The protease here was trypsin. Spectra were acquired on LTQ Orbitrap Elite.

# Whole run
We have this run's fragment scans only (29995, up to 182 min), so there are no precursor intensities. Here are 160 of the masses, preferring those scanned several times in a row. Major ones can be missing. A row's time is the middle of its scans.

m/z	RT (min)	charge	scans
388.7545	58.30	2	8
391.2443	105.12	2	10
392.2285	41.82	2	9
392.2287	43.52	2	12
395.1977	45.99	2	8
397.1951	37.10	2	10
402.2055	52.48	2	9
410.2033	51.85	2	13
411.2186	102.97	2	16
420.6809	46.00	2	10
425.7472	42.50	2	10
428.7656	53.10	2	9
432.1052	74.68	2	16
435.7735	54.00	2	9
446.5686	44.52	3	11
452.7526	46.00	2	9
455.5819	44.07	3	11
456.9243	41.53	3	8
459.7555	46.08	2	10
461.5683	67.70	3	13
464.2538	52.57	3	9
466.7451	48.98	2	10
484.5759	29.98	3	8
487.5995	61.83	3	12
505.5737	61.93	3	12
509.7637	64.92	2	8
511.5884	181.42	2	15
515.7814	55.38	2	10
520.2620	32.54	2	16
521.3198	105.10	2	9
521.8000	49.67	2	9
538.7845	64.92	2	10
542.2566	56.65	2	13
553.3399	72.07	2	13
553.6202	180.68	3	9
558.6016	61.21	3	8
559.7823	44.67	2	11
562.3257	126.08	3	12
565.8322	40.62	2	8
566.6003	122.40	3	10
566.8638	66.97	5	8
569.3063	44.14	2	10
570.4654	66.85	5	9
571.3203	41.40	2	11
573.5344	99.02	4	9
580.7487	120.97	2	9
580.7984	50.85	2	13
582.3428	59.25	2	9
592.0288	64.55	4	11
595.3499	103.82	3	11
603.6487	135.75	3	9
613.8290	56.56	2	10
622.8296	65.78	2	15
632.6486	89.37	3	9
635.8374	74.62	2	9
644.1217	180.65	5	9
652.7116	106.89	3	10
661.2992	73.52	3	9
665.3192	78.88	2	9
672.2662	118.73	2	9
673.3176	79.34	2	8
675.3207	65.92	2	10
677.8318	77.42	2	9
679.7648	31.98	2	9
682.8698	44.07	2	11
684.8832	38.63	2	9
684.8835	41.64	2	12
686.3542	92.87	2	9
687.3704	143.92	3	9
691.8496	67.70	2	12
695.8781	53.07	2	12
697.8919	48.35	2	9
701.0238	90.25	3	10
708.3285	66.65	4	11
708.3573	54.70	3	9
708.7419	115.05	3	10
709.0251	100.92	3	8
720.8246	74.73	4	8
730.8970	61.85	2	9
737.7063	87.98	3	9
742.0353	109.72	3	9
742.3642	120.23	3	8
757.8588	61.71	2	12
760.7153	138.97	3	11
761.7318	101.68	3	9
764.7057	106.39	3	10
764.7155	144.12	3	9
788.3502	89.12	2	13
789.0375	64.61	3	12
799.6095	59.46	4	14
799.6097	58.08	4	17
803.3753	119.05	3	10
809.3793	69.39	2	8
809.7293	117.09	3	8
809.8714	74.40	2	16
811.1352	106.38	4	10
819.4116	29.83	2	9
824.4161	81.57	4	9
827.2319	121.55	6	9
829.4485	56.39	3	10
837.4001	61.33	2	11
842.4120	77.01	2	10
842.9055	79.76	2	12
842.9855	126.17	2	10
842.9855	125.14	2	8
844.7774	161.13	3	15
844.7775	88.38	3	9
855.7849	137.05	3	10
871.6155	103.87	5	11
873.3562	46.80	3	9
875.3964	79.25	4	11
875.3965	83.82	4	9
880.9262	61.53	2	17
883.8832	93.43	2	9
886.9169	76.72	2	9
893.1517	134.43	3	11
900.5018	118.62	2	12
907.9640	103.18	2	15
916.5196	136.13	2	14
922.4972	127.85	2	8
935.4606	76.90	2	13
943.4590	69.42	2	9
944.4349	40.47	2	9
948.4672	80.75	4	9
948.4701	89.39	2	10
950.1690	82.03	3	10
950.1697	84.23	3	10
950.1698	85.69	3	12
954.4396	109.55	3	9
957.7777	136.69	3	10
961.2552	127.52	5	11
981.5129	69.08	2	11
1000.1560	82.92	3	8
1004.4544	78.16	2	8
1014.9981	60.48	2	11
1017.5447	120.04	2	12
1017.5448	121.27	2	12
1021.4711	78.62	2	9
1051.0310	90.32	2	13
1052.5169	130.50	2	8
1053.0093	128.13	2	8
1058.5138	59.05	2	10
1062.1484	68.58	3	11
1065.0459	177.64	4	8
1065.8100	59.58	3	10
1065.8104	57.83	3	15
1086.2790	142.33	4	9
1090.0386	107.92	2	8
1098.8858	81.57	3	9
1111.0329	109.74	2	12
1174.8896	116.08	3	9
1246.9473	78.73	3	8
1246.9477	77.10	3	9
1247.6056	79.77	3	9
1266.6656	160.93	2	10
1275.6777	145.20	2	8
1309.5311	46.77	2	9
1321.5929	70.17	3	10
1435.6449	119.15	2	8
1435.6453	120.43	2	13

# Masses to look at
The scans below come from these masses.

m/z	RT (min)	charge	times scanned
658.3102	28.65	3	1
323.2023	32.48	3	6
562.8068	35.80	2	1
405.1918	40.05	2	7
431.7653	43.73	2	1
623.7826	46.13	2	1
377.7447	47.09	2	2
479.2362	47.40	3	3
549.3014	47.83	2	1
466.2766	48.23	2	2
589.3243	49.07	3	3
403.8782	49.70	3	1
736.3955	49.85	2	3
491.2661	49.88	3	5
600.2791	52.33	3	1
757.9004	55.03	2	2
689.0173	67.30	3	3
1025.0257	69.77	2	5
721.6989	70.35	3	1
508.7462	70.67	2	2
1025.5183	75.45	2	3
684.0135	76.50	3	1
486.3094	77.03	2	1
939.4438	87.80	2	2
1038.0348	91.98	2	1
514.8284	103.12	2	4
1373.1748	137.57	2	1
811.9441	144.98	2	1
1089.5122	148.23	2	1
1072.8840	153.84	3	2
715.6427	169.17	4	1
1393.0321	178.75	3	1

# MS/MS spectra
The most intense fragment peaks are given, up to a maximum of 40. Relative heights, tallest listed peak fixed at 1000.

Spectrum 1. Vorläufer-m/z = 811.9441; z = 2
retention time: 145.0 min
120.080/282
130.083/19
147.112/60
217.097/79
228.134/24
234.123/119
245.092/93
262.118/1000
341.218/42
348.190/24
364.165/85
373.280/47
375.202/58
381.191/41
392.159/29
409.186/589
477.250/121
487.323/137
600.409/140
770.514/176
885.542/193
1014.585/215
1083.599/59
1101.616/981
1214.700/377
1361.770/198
Proposed sequence: FNFLSEDGILNLIK, almost certain
Matched peaks:
120.080 imm. F
147.112 y(1)
228.134 internal-LN
234.123 a(2)
245.092 b(2)-NH3
262.118 b(2)
341.218 internal-ILN
348.190 internal-FLS
373.280 y(3)
375.202 internal-NFL
381.191 a(3)
392.159 b(3)-NH3
409.186 b(3)
487.323 y(4)
600.409 y(5)
770.514 y(7)
885.542 y(8)
1014.585 y(9)
1083.599 y(10)-H2O
1101.616 y(10)
1214.700 y(11)
1361.770 y(12)

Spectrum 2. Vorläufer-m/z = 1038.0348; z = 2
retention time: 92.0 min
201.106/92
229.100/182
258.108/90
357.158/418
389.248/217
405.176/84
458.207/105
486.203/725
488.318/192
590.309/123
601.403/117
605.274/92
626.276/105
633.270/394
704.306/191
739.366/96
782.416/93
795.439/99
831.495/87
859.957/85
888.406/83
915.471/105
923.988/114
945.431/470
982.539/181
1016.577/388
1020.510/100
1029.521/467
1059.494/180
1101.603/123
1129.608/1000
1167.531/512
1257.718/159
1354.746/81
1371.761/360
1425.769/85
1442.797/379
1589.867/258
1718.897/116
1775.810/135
Proposed sequence: (+26)-MAQEFANQLANTEIVNKK, highly likely
Matched peaks:
201.106 a(2)
229.100 b(2)
258.108 internal-QE
357.158 b(3)
389.248 y(3)
405.176 internal-QEF
458.207 a(4)
486.203 b(4)
488.318 y(4)
601.403 y(5)
605.274 a(5)
633.270 b(5)
704.306 b(6)
795.439 y(14)++
831.495 y(7)
859.957 y(15)++
915.471 y(16)-NH3++
923.988 y(16)++
1016.577 y(9)
1029.521 parent-NH3++
1059.494 b(9)
1257.718 y(11)
1354.746 y(12)-NH3
1371.761 y(12)
1425.769 y(13)-NH3
1442.797 y(13)
1589.867 y(14)
1718.897 y(15)

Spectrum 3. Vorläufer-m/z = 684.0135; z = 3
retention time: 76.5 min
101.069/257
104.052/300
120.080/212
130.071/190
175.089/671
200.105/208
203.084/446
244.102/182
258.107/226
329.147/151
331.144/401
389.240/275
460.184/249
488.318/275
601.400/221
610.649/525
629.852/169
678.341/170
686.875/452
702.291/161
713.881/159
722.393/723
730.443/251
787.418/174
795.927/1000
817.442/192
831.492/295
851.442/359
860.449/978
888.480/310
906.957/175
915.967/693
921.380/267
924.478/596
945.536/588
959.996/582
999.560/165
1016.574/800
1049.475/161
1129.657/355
Relative to scan 2, this peptide measures about 25.04 Da lighter. The peaks in common include scan 2's y(4), y(5), y(7) and y(9).
Proposed sequence: MAQEFANQ(deam)LANTEIVNKK, more likely than not; or MAQEFAN(deam)QLANTEIVNKK, less likely
Matched peaks (top candidate):
101.069 imm. Q
104.052 imm. M
120.080 imm. F
175.089 a(2)
200.105 internal-AQ
203.084 b(2)
258.107 internal-QE
329.147 internal-AQE
331.144 b(3)
460.184 b(4)
488.318 y(4)
601.400 y(5)
629.852 y(11)++
678.341 parent-NH3+++
686.875 y(12)++
713.881 y(13)-NH3++
722.393 y(13)++
730.443 y(6)
787.418 y(14)-NH3++
795.927 y(14)++
831.492 y(7)
851.442 y(15)-H2O++
860.449 y(15)++
915.967 y(16)-NH3++
921.380 b(8)
924.478 y(16)++
945.536 y(8)
959.996 y(17)++
1016.574 y(9)
1129.657 y(10)

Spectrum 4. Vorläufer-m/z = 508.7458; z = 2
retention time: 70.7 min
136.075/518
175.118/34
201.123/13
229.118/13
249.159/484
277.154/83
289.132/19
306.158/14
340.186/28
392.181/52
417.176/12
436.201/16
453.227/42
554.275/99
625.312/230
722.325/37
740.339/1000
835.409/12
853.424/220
Proposed sequence: YLDATFMR, almost certain
Matched peaks:
136.075 imm. Y
175.118 y(1)
201.123 internal-LD-CO
229.118 internal-LD
249.159 a(2)
277.154 b(2)
289.132 y(2)-NH3
306.158 y(2)
392.181 b(3)
436.201 y(3)-NH3
453.227 y(3)
554.275 y(4)
625.312 y(5)
722.325 y(6)-H2O
740.339 y(6)
835.409 y(7)-H2O
853.424 y(7)

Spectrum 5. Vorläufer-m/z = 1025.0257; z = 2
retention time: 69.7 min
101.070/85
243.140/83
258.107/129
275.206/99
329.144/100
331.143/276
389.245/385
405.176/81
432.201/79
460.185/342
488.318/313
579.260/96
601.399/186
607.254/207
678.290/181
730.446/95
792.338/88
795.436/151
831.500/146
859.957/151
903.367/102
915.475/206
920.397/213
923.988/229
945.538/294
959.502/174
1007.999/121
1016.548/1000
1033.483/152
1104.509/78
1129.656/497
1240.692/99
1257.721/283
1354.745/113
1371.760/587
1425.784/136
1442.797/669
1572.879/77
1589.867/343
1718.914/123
Relative to scan 2, the neutral mass is about 26.02 Da lighter. Recurring here: that scan's y(11), y(12), y(13), y(14), y(14)++, y(15), y(15)++ and y(16)++. Shifted by that mass: scan 2's b(3) to 331.143, b(4) to 460.185, b(5) to 607.254, b(6) to 678.290, b(9) to 1033.483.
Proposed sequence: MAQEFANQLANTEIVNKK, almost certain
Matched peaks:
101.070 imm. Q
258.107 internal-QE
275.206 y(2)
329.144 internal-AQE
331.143 b(3)
389.245 y(3)
405.176 internal-QEF
460.185 b(4)
488.318 y(4)
579.260 a(5)
601.399 y(5)
607.254 b(5)
678.290 b(6)
730.446 y(6)
792.338 b(7)
795.436 y(14)++
831.500 y(7)
859.957 y(15)++
903.367 b(8)-NH3
915.475 y(16)-NH3++
920.397 b(8)
923.988 y(16)++
945.538 y(8)
959.502 y(17)++
1033.483 b(9)
1104.509 b(10)
1129.656 y(10)
1240.692 y(11)-NH3
1257.721 y(11)
1354.745 y(12)-NH3
1371.760 y(12)
1425.784 y(13)-NH3
1442.797 y(13)
1589.867 y(14)
1718.914 y(15)

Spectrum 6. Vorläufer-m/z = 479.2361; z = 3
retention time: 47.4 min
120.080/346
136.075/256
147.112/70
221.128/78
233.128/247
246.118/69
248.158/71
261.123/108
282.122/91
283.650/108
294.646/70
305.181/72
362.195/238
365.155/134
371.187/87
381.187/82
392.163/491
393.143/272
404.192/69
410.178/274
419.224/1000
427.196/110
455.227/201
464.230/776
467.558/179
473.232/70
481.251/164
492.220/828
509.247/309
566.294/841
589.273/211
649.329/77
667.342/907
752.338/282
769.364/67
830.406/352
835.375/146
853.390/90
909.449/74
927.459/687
Proposed sequence: YNQLSYTTNGFK, highly likely
Matched peaks:
120.080 imm. F
136.075 imm. Y
147.112 y(1)
233.128 y(4)++
283.650 y(5)++
473.232 parent-H2O+++
566.294 y(5)
649.329 y(6)-H2O
667.342 y(6)
752.338 b(6)-NH3
769.364 b(6)
830.406 y(7)

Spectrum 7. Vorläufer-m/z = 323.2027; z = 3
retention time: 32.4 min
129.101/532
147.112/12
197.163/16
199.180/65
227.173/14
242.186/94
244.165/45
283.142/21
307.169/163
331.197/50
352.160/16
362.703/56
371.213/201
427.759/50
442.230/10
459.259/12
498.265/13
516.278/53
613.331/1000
Proposed sequence: IIKHSELK, highly likely
Matched peaks:
129.101 y(1)-H2O
147.112 y(1)
199.180 a(2)
227.173 b(2)
242.186 y(2)-H2O
307.169 y(5)++
362.703 y(6)-NH3++
371.213 y(6)++
427.759 y(7)++
613.331 y(5)

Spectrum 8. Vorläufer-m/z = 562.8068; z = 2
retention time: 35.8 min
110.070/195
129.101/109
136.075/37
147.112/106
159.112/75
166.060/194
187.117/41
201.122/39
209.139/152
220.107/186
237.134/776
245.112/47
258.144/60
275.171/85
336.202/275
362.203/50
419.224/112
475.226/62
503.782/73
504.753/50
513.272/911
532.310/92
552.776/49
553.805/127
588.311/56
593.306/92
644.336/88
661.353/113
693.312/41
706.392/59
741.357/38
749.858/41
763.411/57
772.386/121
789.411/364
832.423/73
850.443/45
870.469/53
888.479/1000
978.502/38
Proposed sequence: VHVQEIGSQK, almost certain
Matched peaks:
110.070 imm. H
129.101 y(1)-H2O
147.112 y(1)
209.139 a(2)
237.134 b(2)
258.144 y(2)-NH3
275.171 y(2)
336.202 b(3)
362.203 y(3)
419.224 y(4)
513.272 y(9)++
532.310 y(5)
553.805 parent-H2O++
593.306 b(5)
661.353 y(6)
706.392 b(6)
763.411 b(7)
772.386 y(7)-NH3
789.411 y(7)
832.423 b(8)-H2O
850.443 b(8)
870.469 y(8)-H2O
888.479 y(8)
978.502 b(9)

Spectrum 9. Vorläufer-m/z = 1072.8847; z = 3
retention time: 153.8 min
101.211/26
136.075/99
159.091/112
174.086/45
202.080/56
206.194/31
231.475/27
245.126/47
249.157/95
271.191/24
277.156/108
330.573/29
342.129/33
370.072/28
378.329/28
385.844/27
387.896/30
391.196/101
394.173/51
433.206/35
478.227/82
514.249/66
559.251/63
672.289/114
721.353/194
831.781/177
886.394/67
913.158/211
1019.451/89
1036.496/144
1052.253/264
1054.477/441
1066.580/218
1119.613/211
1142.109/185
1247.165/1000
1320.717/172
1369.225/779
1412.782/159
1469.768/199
Proposed sequence: YLNSPFPIESSLLQGISDHINAEISSGVVK at M+2, about even
Matched peaks:
136.075 imm. Y
249.157 a(2)
277.156 b(2)
391.196 b(3)
478.227 b(4)
514.249 internal-PIESS
1142.109 y(22)++
1247.165 y(24)++
1320.717 y(25)++
1369.225 y(26)++
1469.768 y(28)++

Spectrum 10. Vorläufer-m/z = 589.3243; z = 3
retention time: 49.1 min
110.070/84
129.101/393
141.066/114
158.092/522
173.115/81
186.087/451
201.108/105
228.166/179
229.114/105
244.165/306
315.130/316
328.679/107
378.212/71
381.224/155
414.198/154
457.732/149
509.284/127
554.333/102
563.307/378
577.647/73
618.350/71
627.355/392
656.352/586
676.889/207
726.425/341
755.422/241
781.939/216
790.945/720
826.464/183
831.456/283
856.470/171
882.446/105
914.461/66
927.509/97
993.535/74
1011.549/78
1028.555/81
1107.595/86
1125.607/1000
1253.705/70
Proposed sequence: NAEVVKPTATVFQHPK, almost certain
Matched peaks:
110.070 imm. H
129.101 y(1)-H2O
158.092 a(2)
186.087 b(2)
244.165 y(2)
315.130 b(3)
328.679 y(5)++
378.212 y(6)++
381.224 y(3)
414.198 b(4)
509.284 y(4)
563.307 y(10)++
618.350 y(11)-H2O++
627.355 y(11)++
656.352 y(5)
676.889 y(12)++
726.425 y(13)++
755.422 y(6)
781.939 y(14)-H2O++
790.945 y(14)++
826.464 y(15)++
856.470 y(7)
927.509 y(8)
993.535 b(10)-H2O
1011.549 b(10)
1028.555 y(9)
1107.595 y(10)-H2O
1125.607 y(10)
1253.705 y(11)

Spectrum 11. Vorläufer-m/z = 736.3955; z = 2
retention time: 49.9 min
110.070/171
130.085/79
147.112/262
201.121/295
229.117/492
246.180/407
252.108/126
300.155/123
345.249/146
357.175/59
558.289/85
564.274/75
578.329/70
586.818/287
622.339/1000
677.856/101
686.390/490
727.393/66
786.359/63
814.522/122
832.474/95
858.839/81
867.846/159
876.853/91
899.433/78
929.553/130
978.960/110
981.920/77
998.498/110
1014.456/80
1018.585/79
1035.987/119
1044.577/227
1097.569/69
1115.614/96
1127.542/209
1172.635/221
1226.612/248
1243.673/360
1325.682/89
Proposed sequence: VEAGADDKPMIVVK, almost certain
Matched peaks:
130.085 y(1)-NH3
147.112 y(1)
201.121 a(2)
229.117 b(2)
246.180 y(2)
300.155 b(3)
345.249 y(3)
357.175 b(4)
564.274 b(11)++
586.818 y(11)++
622.339 y(12)++
677.856 y(13)-H2O++
727.393 parent-H2O++
786.359 b(8)
814.522 y(7)
929.553 y(8)
1014.456 b(10)
1044.577 y(9)
1115.614 y(10)
1127.542 b(11)
1172.635 y(11)
1226.612 b(12)
1243.673 y(12)
1325.682 b(13)

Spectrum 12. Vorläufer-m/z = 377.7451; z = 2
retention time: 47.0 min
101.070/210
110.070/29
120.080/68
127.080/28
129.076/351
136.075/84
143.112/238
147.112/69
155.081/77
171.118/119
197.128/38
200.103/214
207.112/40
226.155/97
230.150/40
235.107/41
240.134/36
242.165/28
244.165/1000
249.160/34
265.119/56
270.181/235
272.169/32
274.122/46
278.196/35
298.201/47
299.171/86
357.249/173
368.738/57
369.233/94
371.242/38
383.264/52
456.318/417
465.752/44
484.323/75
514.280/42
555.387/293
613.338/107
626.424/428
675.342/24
Proposed sequence: GAAVVIPK, almost certain
Matched peaks:
101.070 a(2)
147.112 y(1)
200.103 b(3)
226.155 y(2)-H2O
244.165 y(2)
270.181 internal-AVV
278.196 y(5)++
299.171 b(4)
357.249 y(3)
368.738 parent-H2O++
369.233 parent-NH3++
383.264 internal-AVVI
456.318 y(4)
555.387 y(5)
626.424 y(6)

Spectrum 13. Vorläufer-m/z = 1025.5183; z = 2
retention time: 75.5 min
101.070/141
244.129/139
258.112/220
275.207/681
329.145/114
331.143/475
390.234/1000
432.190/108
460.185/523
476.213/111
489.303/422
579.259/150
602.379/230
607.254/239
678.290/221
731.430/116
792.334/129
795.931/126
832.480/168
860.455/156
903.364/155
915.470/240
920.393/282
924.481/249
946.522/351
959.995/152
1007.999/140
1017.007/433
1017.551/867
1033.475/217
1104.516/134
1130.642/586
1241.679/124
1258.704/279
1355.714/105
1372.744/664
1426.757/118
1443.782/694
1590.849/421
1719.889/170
Against scan 5, the neutral mass is about 0.99 Da heavier. Shared peaks include that scan's b(4), b(5), b(6), b(7), b(8), b(9), b(10) and y(2). Shifted by that mass: scan 5's y(3) to 390.234, y(4) to 489.303, y(6) to 731.430, y(7) to 832.480, y(8) to 946.522.
Proposed sequence: MAQEFANQLANTEIVN(deam)KK, almost certain
Matched peaks:
101.070 imm. Q
244.129 internal-N(deam)K
275.207 y(2)
329.145 internal-AQE
331.143 b(3)
390.234 y(3)
432.190 a(4)
460.185 b(4)
476.213 internal-AQEF
489.303 y(4)
579.259 a(5)
607.254 b(5)
678.290 b(6)
731.430 y(6)
792.334 b(7)
795.931 y(14)++
832.480 y(7)
860.455 y(15)++
903.364 b(8)-NH3
915.470 y(16)-H2O++
920.393 b(8)
924.481 y(16)++
946.522 y(8)
959.995 y(17)++
1017.007 parent-NH3++
1017.551 y(9)
1033.475 b(9)
1104.516 b(10)
1130.642 y(10)
1241.679 y(11)-NH3
1258.704 y(11)
1355.714 y(12)-NH3
1372.744 y(12)
1426.757 y(13)-NH3
1443.782 y(13)
1590.849 y(14)
1719.889 y(15)

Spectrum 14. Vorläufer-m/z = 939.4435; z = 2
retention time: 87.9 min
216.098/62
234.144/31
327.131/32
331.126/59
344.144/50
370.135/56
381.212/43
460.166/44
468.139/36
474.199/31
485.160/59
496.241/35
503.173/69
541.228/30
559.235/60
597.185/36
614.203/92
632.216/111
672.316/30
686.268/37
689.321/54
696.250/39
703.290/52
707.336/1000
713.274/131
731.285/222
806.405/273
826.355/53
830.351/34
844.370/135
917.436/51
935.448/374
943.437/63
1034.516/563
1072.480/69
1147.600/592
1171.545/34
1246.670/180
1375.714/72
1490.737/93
Proposed sequence: GDSQDEVIVEVPNDFSK, almost certain
Matched peaks:
216.098 internal-SQ
234.144 y(2)
327.131 internal-PND
331.126 internal-DSQ
344.144 internal-DEV
370.135 b(4)-H2O
381.212 y(3)
460.166 internal-SQDE
474.199 internal-PNDF
485.160 b(5)-H2O
496.241 y(4)
503.173 b(5)
614.203 b(6)-H2O
632.216 b(6)
689.321 y(6)-H2O
703.290 a(7)
707.336 y(6)
713.274 b(7)-H2O
731.285 b(7)
806.405 y(7)
826.355 b(8)-H2O
844.370 b(8)
917.436 y(8)-H2O
935.448 y(8)
943.437 b(9)
1034.516 y(9)
1072.480 b(10)
1147.600 y(10)
1171.545 b(11)
1246.670 y(11)
1375.714 y(12)
1490.737 y(13)

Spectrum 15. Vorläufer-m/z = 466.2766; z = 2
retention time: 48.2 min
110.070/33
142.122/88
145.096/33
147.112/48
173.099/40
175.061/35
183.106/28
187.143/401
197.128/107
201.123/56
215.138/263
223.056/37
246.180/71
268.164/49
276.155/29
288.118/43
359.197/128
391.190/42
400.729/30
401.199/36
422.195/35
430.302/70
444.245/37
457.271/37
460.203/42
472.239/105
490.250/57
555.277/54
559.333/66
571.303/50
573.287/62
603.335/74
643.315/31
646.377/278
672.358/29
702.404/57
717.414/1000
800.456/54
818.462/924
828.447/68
Proposed sequence: ITASEALVK, almost certain
Matched peaks:
147.112 y(1)
187.143 a(2)
197.128 b(2)-H2O
215.138 b(2)
246.180 y(2)
268.164 b(3)-H2O
288.118 internal-ASE
400.729 y(8)-H2O++
430.302 y(4)
457.271 parent-H2O++
555.277 b(6)-H2O
573.287 b(6)
646.377 y(6)
717.414 y(7)
800.456 y(8)-H2O
818.462 y(8)

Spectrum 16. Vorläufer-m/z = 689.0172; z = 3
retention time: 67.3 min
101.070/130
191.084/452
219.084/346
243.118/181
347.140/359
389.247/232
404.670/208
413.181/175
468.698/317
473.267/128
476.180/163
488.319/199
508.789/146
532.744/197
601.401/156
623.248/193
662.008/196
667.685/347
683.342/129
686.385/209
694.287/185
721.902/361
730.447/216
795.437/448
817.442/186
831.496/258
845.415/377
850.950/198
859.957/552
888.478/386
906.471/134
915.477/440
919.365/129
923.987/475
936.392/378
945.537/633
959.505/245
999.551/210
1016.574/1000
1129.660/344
Compared with scan 5, the neutral mass is about 15.99 Da heavier. Recurring here: scan 5's y(6), y(7), y(8), y(10), y(14)++, y(15)++, y(16)++ and y(17)++. Shifted by that mass: scan 5's b(3) to 347.140, b(4) to 476.180, b(5) to 623.248, b(6) to 694.287, b(8) to 936.392.
Proposed sequence: M(ox)AQEFANQLANTEIVNKK, almost certain
Matched peaks:
101.070 imm. Q
191.084 a(2)
347.140 b(3)
389.247 y(3)
473.267 y(8)++
476.180 b(4)
488.319 y(4)
508.789 y(9)++
601.401 y(5)
623.248 b(5)
667.685 parent-CH4SO+++
683.342 parent-NH3+++
686.385 y(12)++
694.287 b(6)
721.902 y(13)++
730.447 y(6)
795.437 y(14)++
831.496 y(7)
850.950 y(15)-H2O++
859.957 y(15)++
915.477 y(16)-NH3++
919.365 b(8)-NH3
923.987 y(16)++
936.392 b(8)
945.537 y(8)
959.505 y(17)++
999.551 y(9)-NH3
1016.574 y(9)
1129.660 y(10)

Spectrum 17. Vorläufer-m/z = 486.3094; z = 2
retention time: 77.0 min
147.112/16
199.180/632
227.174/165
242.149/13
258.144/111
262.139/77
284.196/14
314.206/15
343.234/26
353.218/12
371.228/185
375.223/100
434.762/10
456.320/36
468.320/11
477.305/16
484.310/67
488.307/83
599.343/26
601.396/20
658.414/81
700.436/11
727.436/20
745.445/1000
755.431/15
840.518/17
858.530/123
Proposed sequence: LISGILIDK, almost certain
Matched peaks:
147.112 y(1)
199.180 a(2)
227.174 b(2)
258.144 internal-ISG
262.139 y(2)
284.196 internal-GIL
314.206 b(3)
343.234 a(4)
353.218 b(4)-H2O
371.228 b(4)
375.223 y(3)
456.320 a(5)
477.305 parent-H2O++
484.310 b(5)
488.307 y(4)
601.396 y(5)
658.414 y(6)
727.436 y(7)-H2O
745.445 y(7)
840.518 y(8)-H2O
858.530 y(8)

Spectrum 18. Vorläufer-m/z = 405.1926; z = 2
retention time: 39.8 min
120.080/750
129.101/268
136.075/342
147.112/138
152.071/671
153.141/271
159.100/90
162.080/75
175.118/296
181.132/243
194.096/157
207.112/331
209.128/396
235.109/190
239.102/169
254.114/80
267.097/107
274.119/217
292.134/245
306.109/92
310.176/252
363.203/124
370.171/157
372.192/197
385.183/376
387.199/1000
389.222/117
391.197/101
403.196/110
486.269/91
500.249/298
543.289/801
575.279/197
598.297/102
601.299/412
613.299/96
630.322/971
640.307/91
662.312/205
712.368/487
Proposed sequence: unassigned

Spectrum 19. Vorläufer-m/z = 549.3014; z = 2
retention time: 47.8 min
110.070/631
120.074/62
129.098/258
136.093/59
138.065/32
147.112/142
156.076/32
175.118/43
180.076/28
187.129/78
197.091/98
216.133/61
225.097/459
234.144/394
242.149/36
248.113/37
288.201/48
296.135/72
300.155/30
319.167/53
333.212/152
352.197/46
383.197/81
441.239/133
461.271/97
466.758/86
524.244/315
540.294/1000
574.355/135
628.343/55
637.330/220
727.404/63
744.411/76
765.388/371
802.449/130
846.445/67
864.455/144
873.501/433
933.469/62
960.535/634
Proposed sequence: HSALDIQVSK, almost certain
Matched peaks:
110.070 imm. H
147.112 y(1)
216.133 y(2)-H2O
225.097 b(2)
234.144 y(2)
242.149 internal-IQ
296.135 b(3)
300.155 internal-ALD
319.167 b(6)++
333.212 y(3)
383.197 b(7)++
461.271 y(4)
524.244 b(5)
540.294 parent-H2O++
574.355 y(5)
637.330 b(6)
765.388 b(7)
846.445 b(8)-H2O
864.455 b(8)
873.501 y(8)
933.469 b(9)-H2O
960.535 y(9)

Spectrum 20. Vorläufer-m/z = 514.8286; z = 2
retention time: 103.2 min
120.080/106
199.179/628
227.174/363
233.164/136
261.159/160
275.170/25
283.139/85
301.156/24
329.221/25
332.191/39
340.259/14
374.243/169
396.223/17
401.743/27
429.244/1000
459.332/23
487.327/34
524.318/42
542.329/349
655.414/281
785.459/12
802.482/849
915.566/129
Proposed sequence: LLFLLPGQK, highly likely; or IIFLLPGQK, less likely
Matched peaks (top candidate):
120.080 imm. F
199.179 a(2)
227.174 b(2)
233.164 internal-LF-CO
261.159 internal-LF
275.170 y(2)
283.139 internal-PGQ
332.191 y(3)
374.243 b(3)
396.223 internal-LPGQ
401.743 y(7)++
429.244 y(4)
459.332 a(4)
487.327 b(4)
542.329 y(5)
655.414 y(6)
785.459 y(7)-NH3
802.482 y(7)
915.566 y(8)

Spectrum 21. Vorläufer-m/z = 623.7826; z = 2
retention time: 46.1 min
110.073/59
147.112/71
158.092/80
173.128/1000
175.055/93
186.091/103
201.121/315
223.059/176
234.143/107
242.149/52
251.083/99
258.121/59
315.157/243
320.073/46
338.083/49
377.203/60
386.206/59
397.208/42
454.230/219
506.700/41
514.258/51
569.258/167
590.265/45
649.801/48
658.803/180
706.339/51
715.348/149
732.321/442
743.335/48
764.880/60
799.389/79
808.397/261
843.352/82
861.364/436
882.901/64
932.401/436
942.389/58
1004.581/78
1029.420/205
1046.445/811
Proposed sequence: SLNAEYDGYSK, almost certain
Matched peaks:
147.112 y(1)
173.128 a(2)
201.121 b(2)
234.143 y(2)
386.206 b(4)
397.208 y(3)
454.230 y(4)
569.258 y(5)
732.321 y(6)
843.352 y(7)-H2O
861.364 y(7)
932.401 y(8)
1029.420 y(9)-NH3
1046.445 y(9)

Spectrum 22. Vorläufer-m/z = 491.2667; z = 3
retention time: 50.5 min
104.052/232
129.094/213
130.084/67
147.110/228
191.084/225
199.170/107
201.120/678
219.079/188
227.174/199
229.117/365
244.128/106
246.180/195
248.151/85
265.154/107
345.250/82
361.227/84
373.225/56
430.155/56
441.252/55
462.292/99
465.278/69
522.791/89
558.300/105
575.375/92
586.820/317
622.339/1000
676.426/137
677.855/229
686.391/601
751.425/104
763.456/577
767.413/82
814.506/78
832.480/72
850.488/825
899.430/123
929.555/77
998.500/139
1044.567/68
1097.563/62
The same neutral mass as scan 11, at another charge. The peaks in common include scan 11's y(1), y(2), y(3), y(7), y(8), y(9), y(11)++ and y(12)++.
Proposed sequence: VEAGADDKPMIVVK, almost certain
Matched peaks:
104.052 imm. M
130.084 y(1)-NH3
147.110 y(1)
201.120 a(2)
229.117 b(2)
244.128 internal-DK
246.180 y(2)
345.250 y(3)
441.252 internal-PMIV
465.278 y(8)++
522.791 y(9)++
558.300 y(10)++
586.820 y(11)++
622.339 y(12)++
677.855 y(13)-H2O++
814.506 y(7)
929.555 y(8)
1044.567 y(9)

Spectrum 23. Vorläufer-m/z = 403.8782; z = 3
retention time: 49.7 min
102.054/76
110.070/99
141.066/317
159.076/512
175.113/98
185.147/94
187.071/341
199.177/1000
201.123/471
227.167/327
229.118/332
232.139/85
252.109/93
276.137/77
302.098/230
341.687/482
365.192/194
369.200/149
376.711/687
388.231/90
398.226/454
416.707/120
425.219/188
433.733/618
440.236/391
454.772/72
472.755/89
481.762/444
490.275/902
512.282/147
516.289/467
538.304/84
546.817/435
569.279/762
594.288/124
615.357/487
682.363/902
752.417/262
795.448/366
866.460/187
Proposed sequence: GEDIILEAHGR, almost certain
Matched peaks:
102.054 imm. E
110.070 imm. H
159.076 a(2)
187.071 b(2)
232.139 y(2)
276.137 y(5)-H2O++
302.098 b(3)
341.687 y(6)++
369.200 y(3)
398.226 y(7)++
440.236 y(4)
454.772 y(8)++
512.282 y(9)++
569.279 y(5)
682.363 y(6)
795.448 y(7)
Likely co-fragmented peptide: LIINHVQVNR (3+), giving y(3) 388.231, y(4) 516.289, y(5) 615.357, y(6) 752.417, y(7) 866.460

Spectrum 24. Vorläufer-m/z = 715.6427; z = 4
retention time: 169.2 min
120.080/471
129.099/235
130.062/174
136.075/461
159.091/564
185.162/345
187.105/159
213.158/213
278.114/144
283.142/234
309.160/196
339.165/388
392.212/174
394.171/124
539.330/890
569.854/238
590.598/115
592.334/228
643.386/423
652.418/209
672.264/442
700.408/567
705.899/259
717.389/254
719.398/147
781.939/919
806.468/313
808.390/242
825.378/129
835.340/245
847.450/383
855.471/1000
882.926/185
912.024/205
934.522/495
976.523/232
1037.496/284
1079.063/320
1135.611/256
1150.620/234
Proposed sequence: VLTFKLC(mmts)WLFYNFTGSIKIPAPVR, highly likely
Matched peaks:
120.080 imm. F
136.075 imm. Y
159.091 imm. W
185.162 a(2)
213.158 b(2)
278.114 internal-YN
539.330 y(5)
569.854 y(11)++
643.386 y(12)++
652.418 y(6)
700.408 y(13)++
781.939 y(14)++
855.471 y(15)++
912.024 y(16)++
1150.620 b(9)

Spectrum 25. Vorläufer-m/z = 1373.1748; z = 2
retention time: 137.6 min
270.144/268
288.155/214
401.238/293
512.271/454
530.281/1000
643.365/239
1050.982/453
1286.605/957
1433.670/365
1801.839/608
Proposed sequence: STVLEIPSDPEAAFPSEYSVSGWFK at M+2, highly likely
Matched peaks:
270.144 b(3)-H2O
288.155 b(3)
401.238 b(4)
512.271 b(5)-H2O
530.281 b(5)
643.365 b(6)
1050.982 y(19)++
1286.605 y(11)
1433.670 y(12)
1801.839 y(16)

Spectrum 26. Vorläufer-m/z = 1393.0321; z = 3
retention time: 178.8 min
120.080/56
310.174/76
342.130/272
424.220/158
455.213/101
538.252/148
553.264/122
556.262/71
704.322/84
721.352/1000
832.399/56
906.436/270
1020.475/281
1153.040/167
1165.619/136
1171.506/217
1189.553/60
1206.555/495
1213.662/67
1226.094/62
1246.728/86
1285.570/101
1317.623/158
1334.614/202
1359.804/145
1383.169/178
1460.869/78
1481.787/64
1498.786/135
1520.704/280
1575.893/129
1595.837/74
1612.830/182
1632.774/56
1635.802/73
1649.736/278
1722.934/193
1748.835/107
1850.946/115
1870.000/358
Proposed sequence: no confident match

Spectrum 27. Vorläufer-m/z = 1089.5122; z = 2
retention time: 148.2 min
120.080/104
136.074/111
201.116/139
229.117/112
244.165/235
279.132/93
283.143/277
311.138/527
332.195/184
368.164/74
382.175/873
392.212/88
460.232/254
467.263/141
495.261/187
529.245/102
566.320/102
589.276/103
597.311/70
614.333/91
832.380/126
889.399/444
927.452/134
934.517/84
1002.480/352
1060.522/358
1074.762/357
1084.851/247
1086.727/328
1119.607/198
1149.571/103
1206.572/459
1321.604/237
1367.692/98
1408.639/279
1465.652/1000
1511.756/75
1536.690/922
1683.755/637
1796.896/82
Proposed sequence: YFALFAGSDGFLGGWEGPMR, almost certain
Matched peaks:
120.080 imm. F
136.074 imm. Y
283.143 a(2)
311.138 b(2)
332.195 internal-FAL
382.175 b(3)
460.232 y(4)
467.263 a(4)
495.261 b(4)
589.276 y(5)
832.380 y(7)
889.399 y(8)
1002.480 y(9)
1206.572 y(11)
1321.604 y(12)
1408.639 y(13)
1465.652 y(14)
1536.690 y(15)
1683.755 y(16)

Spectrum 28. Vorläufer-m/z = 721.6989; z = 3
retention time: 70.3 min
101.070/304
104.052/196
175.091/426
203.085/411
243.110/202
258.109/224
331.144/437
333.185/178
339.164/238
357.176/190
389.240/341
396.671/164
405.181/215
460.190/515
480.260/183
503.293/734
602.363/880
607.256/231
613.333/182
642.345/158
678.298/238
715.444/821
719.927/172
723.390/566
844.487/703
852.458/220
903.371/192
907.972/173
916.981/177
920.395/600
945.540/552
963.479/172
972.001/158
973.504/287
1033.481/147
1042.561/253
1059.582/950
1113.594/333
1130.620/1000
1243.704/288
Relative to scan 5, this peptide measures about 114.04 Da heavier. Shared peaks include that scan's b(3), b(4), b(5), b(6), b(8) and b(9). Shifted by that mass: that scan's y(3) to 503.293, y(4) to 602.363, y(5) to 715.444, y(6) to 844.487, y(7) to 945.540.
Proposed sequence: MAQEFANQLANTEIVNK(gg)K, highly likely
Matched peaks:
101.070 imm. Q
104.052 imm. M
175.091 a(2)
203.085 b(2)
243.110 internal-NQ
258.109 internal-QE
331.144 b(3)
460.190 b(4)
503.293 y(3)
602.363 y(4)
607.256 b(5)
678.298 b(6)
715.444 y(5)
844.487 y(6)
852.458 y(14)++
903.371 b(8)-NH3
907.972 y(15)-H2O++
916.981 y(15)++
920.395 b(8)
945.540 y(7)
972.001 y(16)-H2O++
1033.481 b(9)
1042.561 y(8)-NH3
1059.582 y(8)
1113.594 y(9)-NH3
1130.620 y(9)
1243.704 y(10)

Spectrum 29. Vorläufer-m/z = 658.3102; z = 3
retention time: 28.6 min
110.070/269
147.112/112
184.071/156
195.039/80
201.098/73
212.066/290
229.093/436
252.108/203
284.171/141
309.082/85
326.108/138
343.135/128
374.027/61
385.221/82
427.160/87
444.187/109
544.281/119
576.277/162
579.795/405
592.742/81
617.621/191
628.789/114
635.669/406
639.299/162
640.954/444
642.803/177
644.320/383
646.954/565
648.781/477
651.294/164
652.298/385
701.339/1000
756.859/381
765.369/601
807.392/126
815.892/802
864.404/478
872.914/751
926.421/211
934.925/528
Proposed sequence: NNNTQNEANNERPTTQK, almost certain
Matched peaks:
147.112 y(1)
201.098 a(2)
212.066 b(2)-NH3
229.093 b(2)
326.108 b(3)-NH3
343.135 b(3)
427.160 b(4)-NH3
444.187 b(4)
544.281 y(9)++
579.795 y(10)++
644.320 y(11)++
652.298 parent-H2O+++
701.339 y(12)++
756.859 y(13)-NH3++
765.369 y(13)++
815.892 y(14)++
864.404 y(15)-NH3++
872.914 y(15)++

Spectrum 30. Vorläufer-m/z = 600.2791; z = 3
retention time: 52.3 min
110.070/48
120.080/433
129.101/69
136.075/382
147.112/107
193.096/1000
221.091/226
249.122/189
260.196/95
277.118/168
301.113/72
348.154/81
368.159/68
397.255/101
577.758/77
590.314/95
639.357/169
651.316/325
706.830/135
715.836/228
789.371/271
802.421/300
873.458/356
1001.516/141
Proposed sequence: GYFEGNEQAYNQHIK at M+1, almost certain
Matched peaks:
110.070 imm. H
120.080 imm. F
129.101 y(1)-H2O
136.075 imm. Y
147.112 y(1)
193.096 a(2)
221.091 b(2)
249.122 internal-FE-CO
260.196 y(2)
277.118 internal-FE
301.113 internal-EGN
368.159 b(3)
397.255 y(3)
639.357 y(5)
651.316 y(11)++
706.830 y(12)-H2O++
715.836 y(12)++
789.371 y(13)++
802.421 y(6)
873.458 y(7)
1001.516 y(8)

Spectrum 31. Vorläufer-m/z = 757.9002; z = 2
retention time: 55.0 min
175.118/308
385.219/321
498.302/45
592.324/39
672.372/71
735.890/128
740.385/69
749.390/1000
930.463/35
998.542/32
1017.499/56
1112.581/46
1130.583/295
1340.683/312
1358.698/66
Proposed sequence: RLDLSSPQTNLDR, almost certain
Matched peaks:
175.118 y(1)
385.219 b(3)
498.302 b(4)
672.372 b(6)
749.390 parent-NH3++
930.463 y(8)
998.542 b(9)
1017.499 y(9)
1112.581 b(10)
1130.583 y(10)
1340.683 b(12)
1358.698 y(12)

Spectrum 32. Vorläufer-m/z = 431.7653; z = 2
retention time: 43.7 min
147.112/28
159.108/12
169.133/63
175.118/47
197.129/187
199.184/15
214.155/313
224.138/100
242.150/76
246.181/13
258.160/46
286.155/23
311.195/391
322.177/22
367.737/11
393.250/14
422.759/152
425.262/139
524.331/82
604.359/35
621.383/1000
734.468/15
Proposed sequence: QLPVIHR, almost certain
Matched peaks:
169.133 internal-PV-CO
175.118 y(1)
197.129 internal-PV
214.155 a(2)
224.138 b(2)-H2O
242.150 b(2)
311.195 y(5)++
322.177 b(3)-NH3
367.737 y(6)++
422.759 parent-H2O++
425.262 y(3)
524.331 y(4)
604.359 y(5)-NH3
621.383 y(5)
734.468 y(6)

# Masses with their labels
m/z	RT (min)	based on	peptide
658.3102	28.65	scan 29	NNNTQNEANNERPTTQK
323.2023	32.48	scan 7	IIKHSELK
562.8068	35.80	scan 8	VHVQEIGSQK
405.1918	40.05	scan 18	unlabelled
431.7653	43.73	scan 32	QLPVIHR
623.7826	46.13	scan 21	SLNAEYDGYSK
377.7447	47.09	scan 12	GAAVVIPK
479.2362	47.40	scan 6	YNQLSYTTNGFK
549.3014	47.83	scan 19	HSALDIQVSK
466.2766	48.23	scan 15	ITASEALVK
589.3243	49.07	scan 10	NAEVVKPTATVFQHPK
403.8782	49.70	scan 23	GEDIILEAHGR
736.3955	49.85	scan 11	VEAGADDKPMIVVK
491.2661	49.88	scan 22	VEAGADDKPMIVVK
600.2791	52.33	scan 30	GYFEGNEQAYNQHIK at M+1
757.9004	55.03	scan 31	RLDLSSPQTNLDR
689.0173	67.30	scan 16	M(ox)AQEFANQLANTEIVNKK
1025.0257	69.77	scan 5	MAQEFANQLANTEIVNKK
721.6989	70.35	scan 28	MAQEFANQLANTEIVNK(gg)K
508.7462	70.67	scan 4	YLDATFMR
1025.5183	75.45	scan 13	MAQEFANQLANTEIVN(deam)KK
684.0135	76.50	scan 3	MAQEFANQ(deam)LANTEIVNKK (site uncertain)
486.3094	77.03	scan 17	LISGILIDK
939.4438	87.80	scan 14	GDSQDEVIVEVPNDFSK
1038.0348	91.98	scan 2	(+26)-MAQEFANQLANTEIVNKK
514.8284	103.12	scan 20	LLFLLPGQK
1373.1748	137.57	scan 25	STVLEIPSDPEAAFPSEYSVSGWFK at M+2
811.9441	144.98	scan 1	FNFLSEDGILNLIK
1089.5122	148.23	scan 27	YFALFAGSDGFLGGWEGPMR
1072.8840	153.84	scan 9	YLNSPFPIESSLLQGISDHINAEISSGVVK at M+2 (uncertain)
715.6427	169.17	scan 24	VLTFKLC(mmts)WLFYNFTGSIKIPAPVR
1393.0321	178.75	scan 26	unlabelled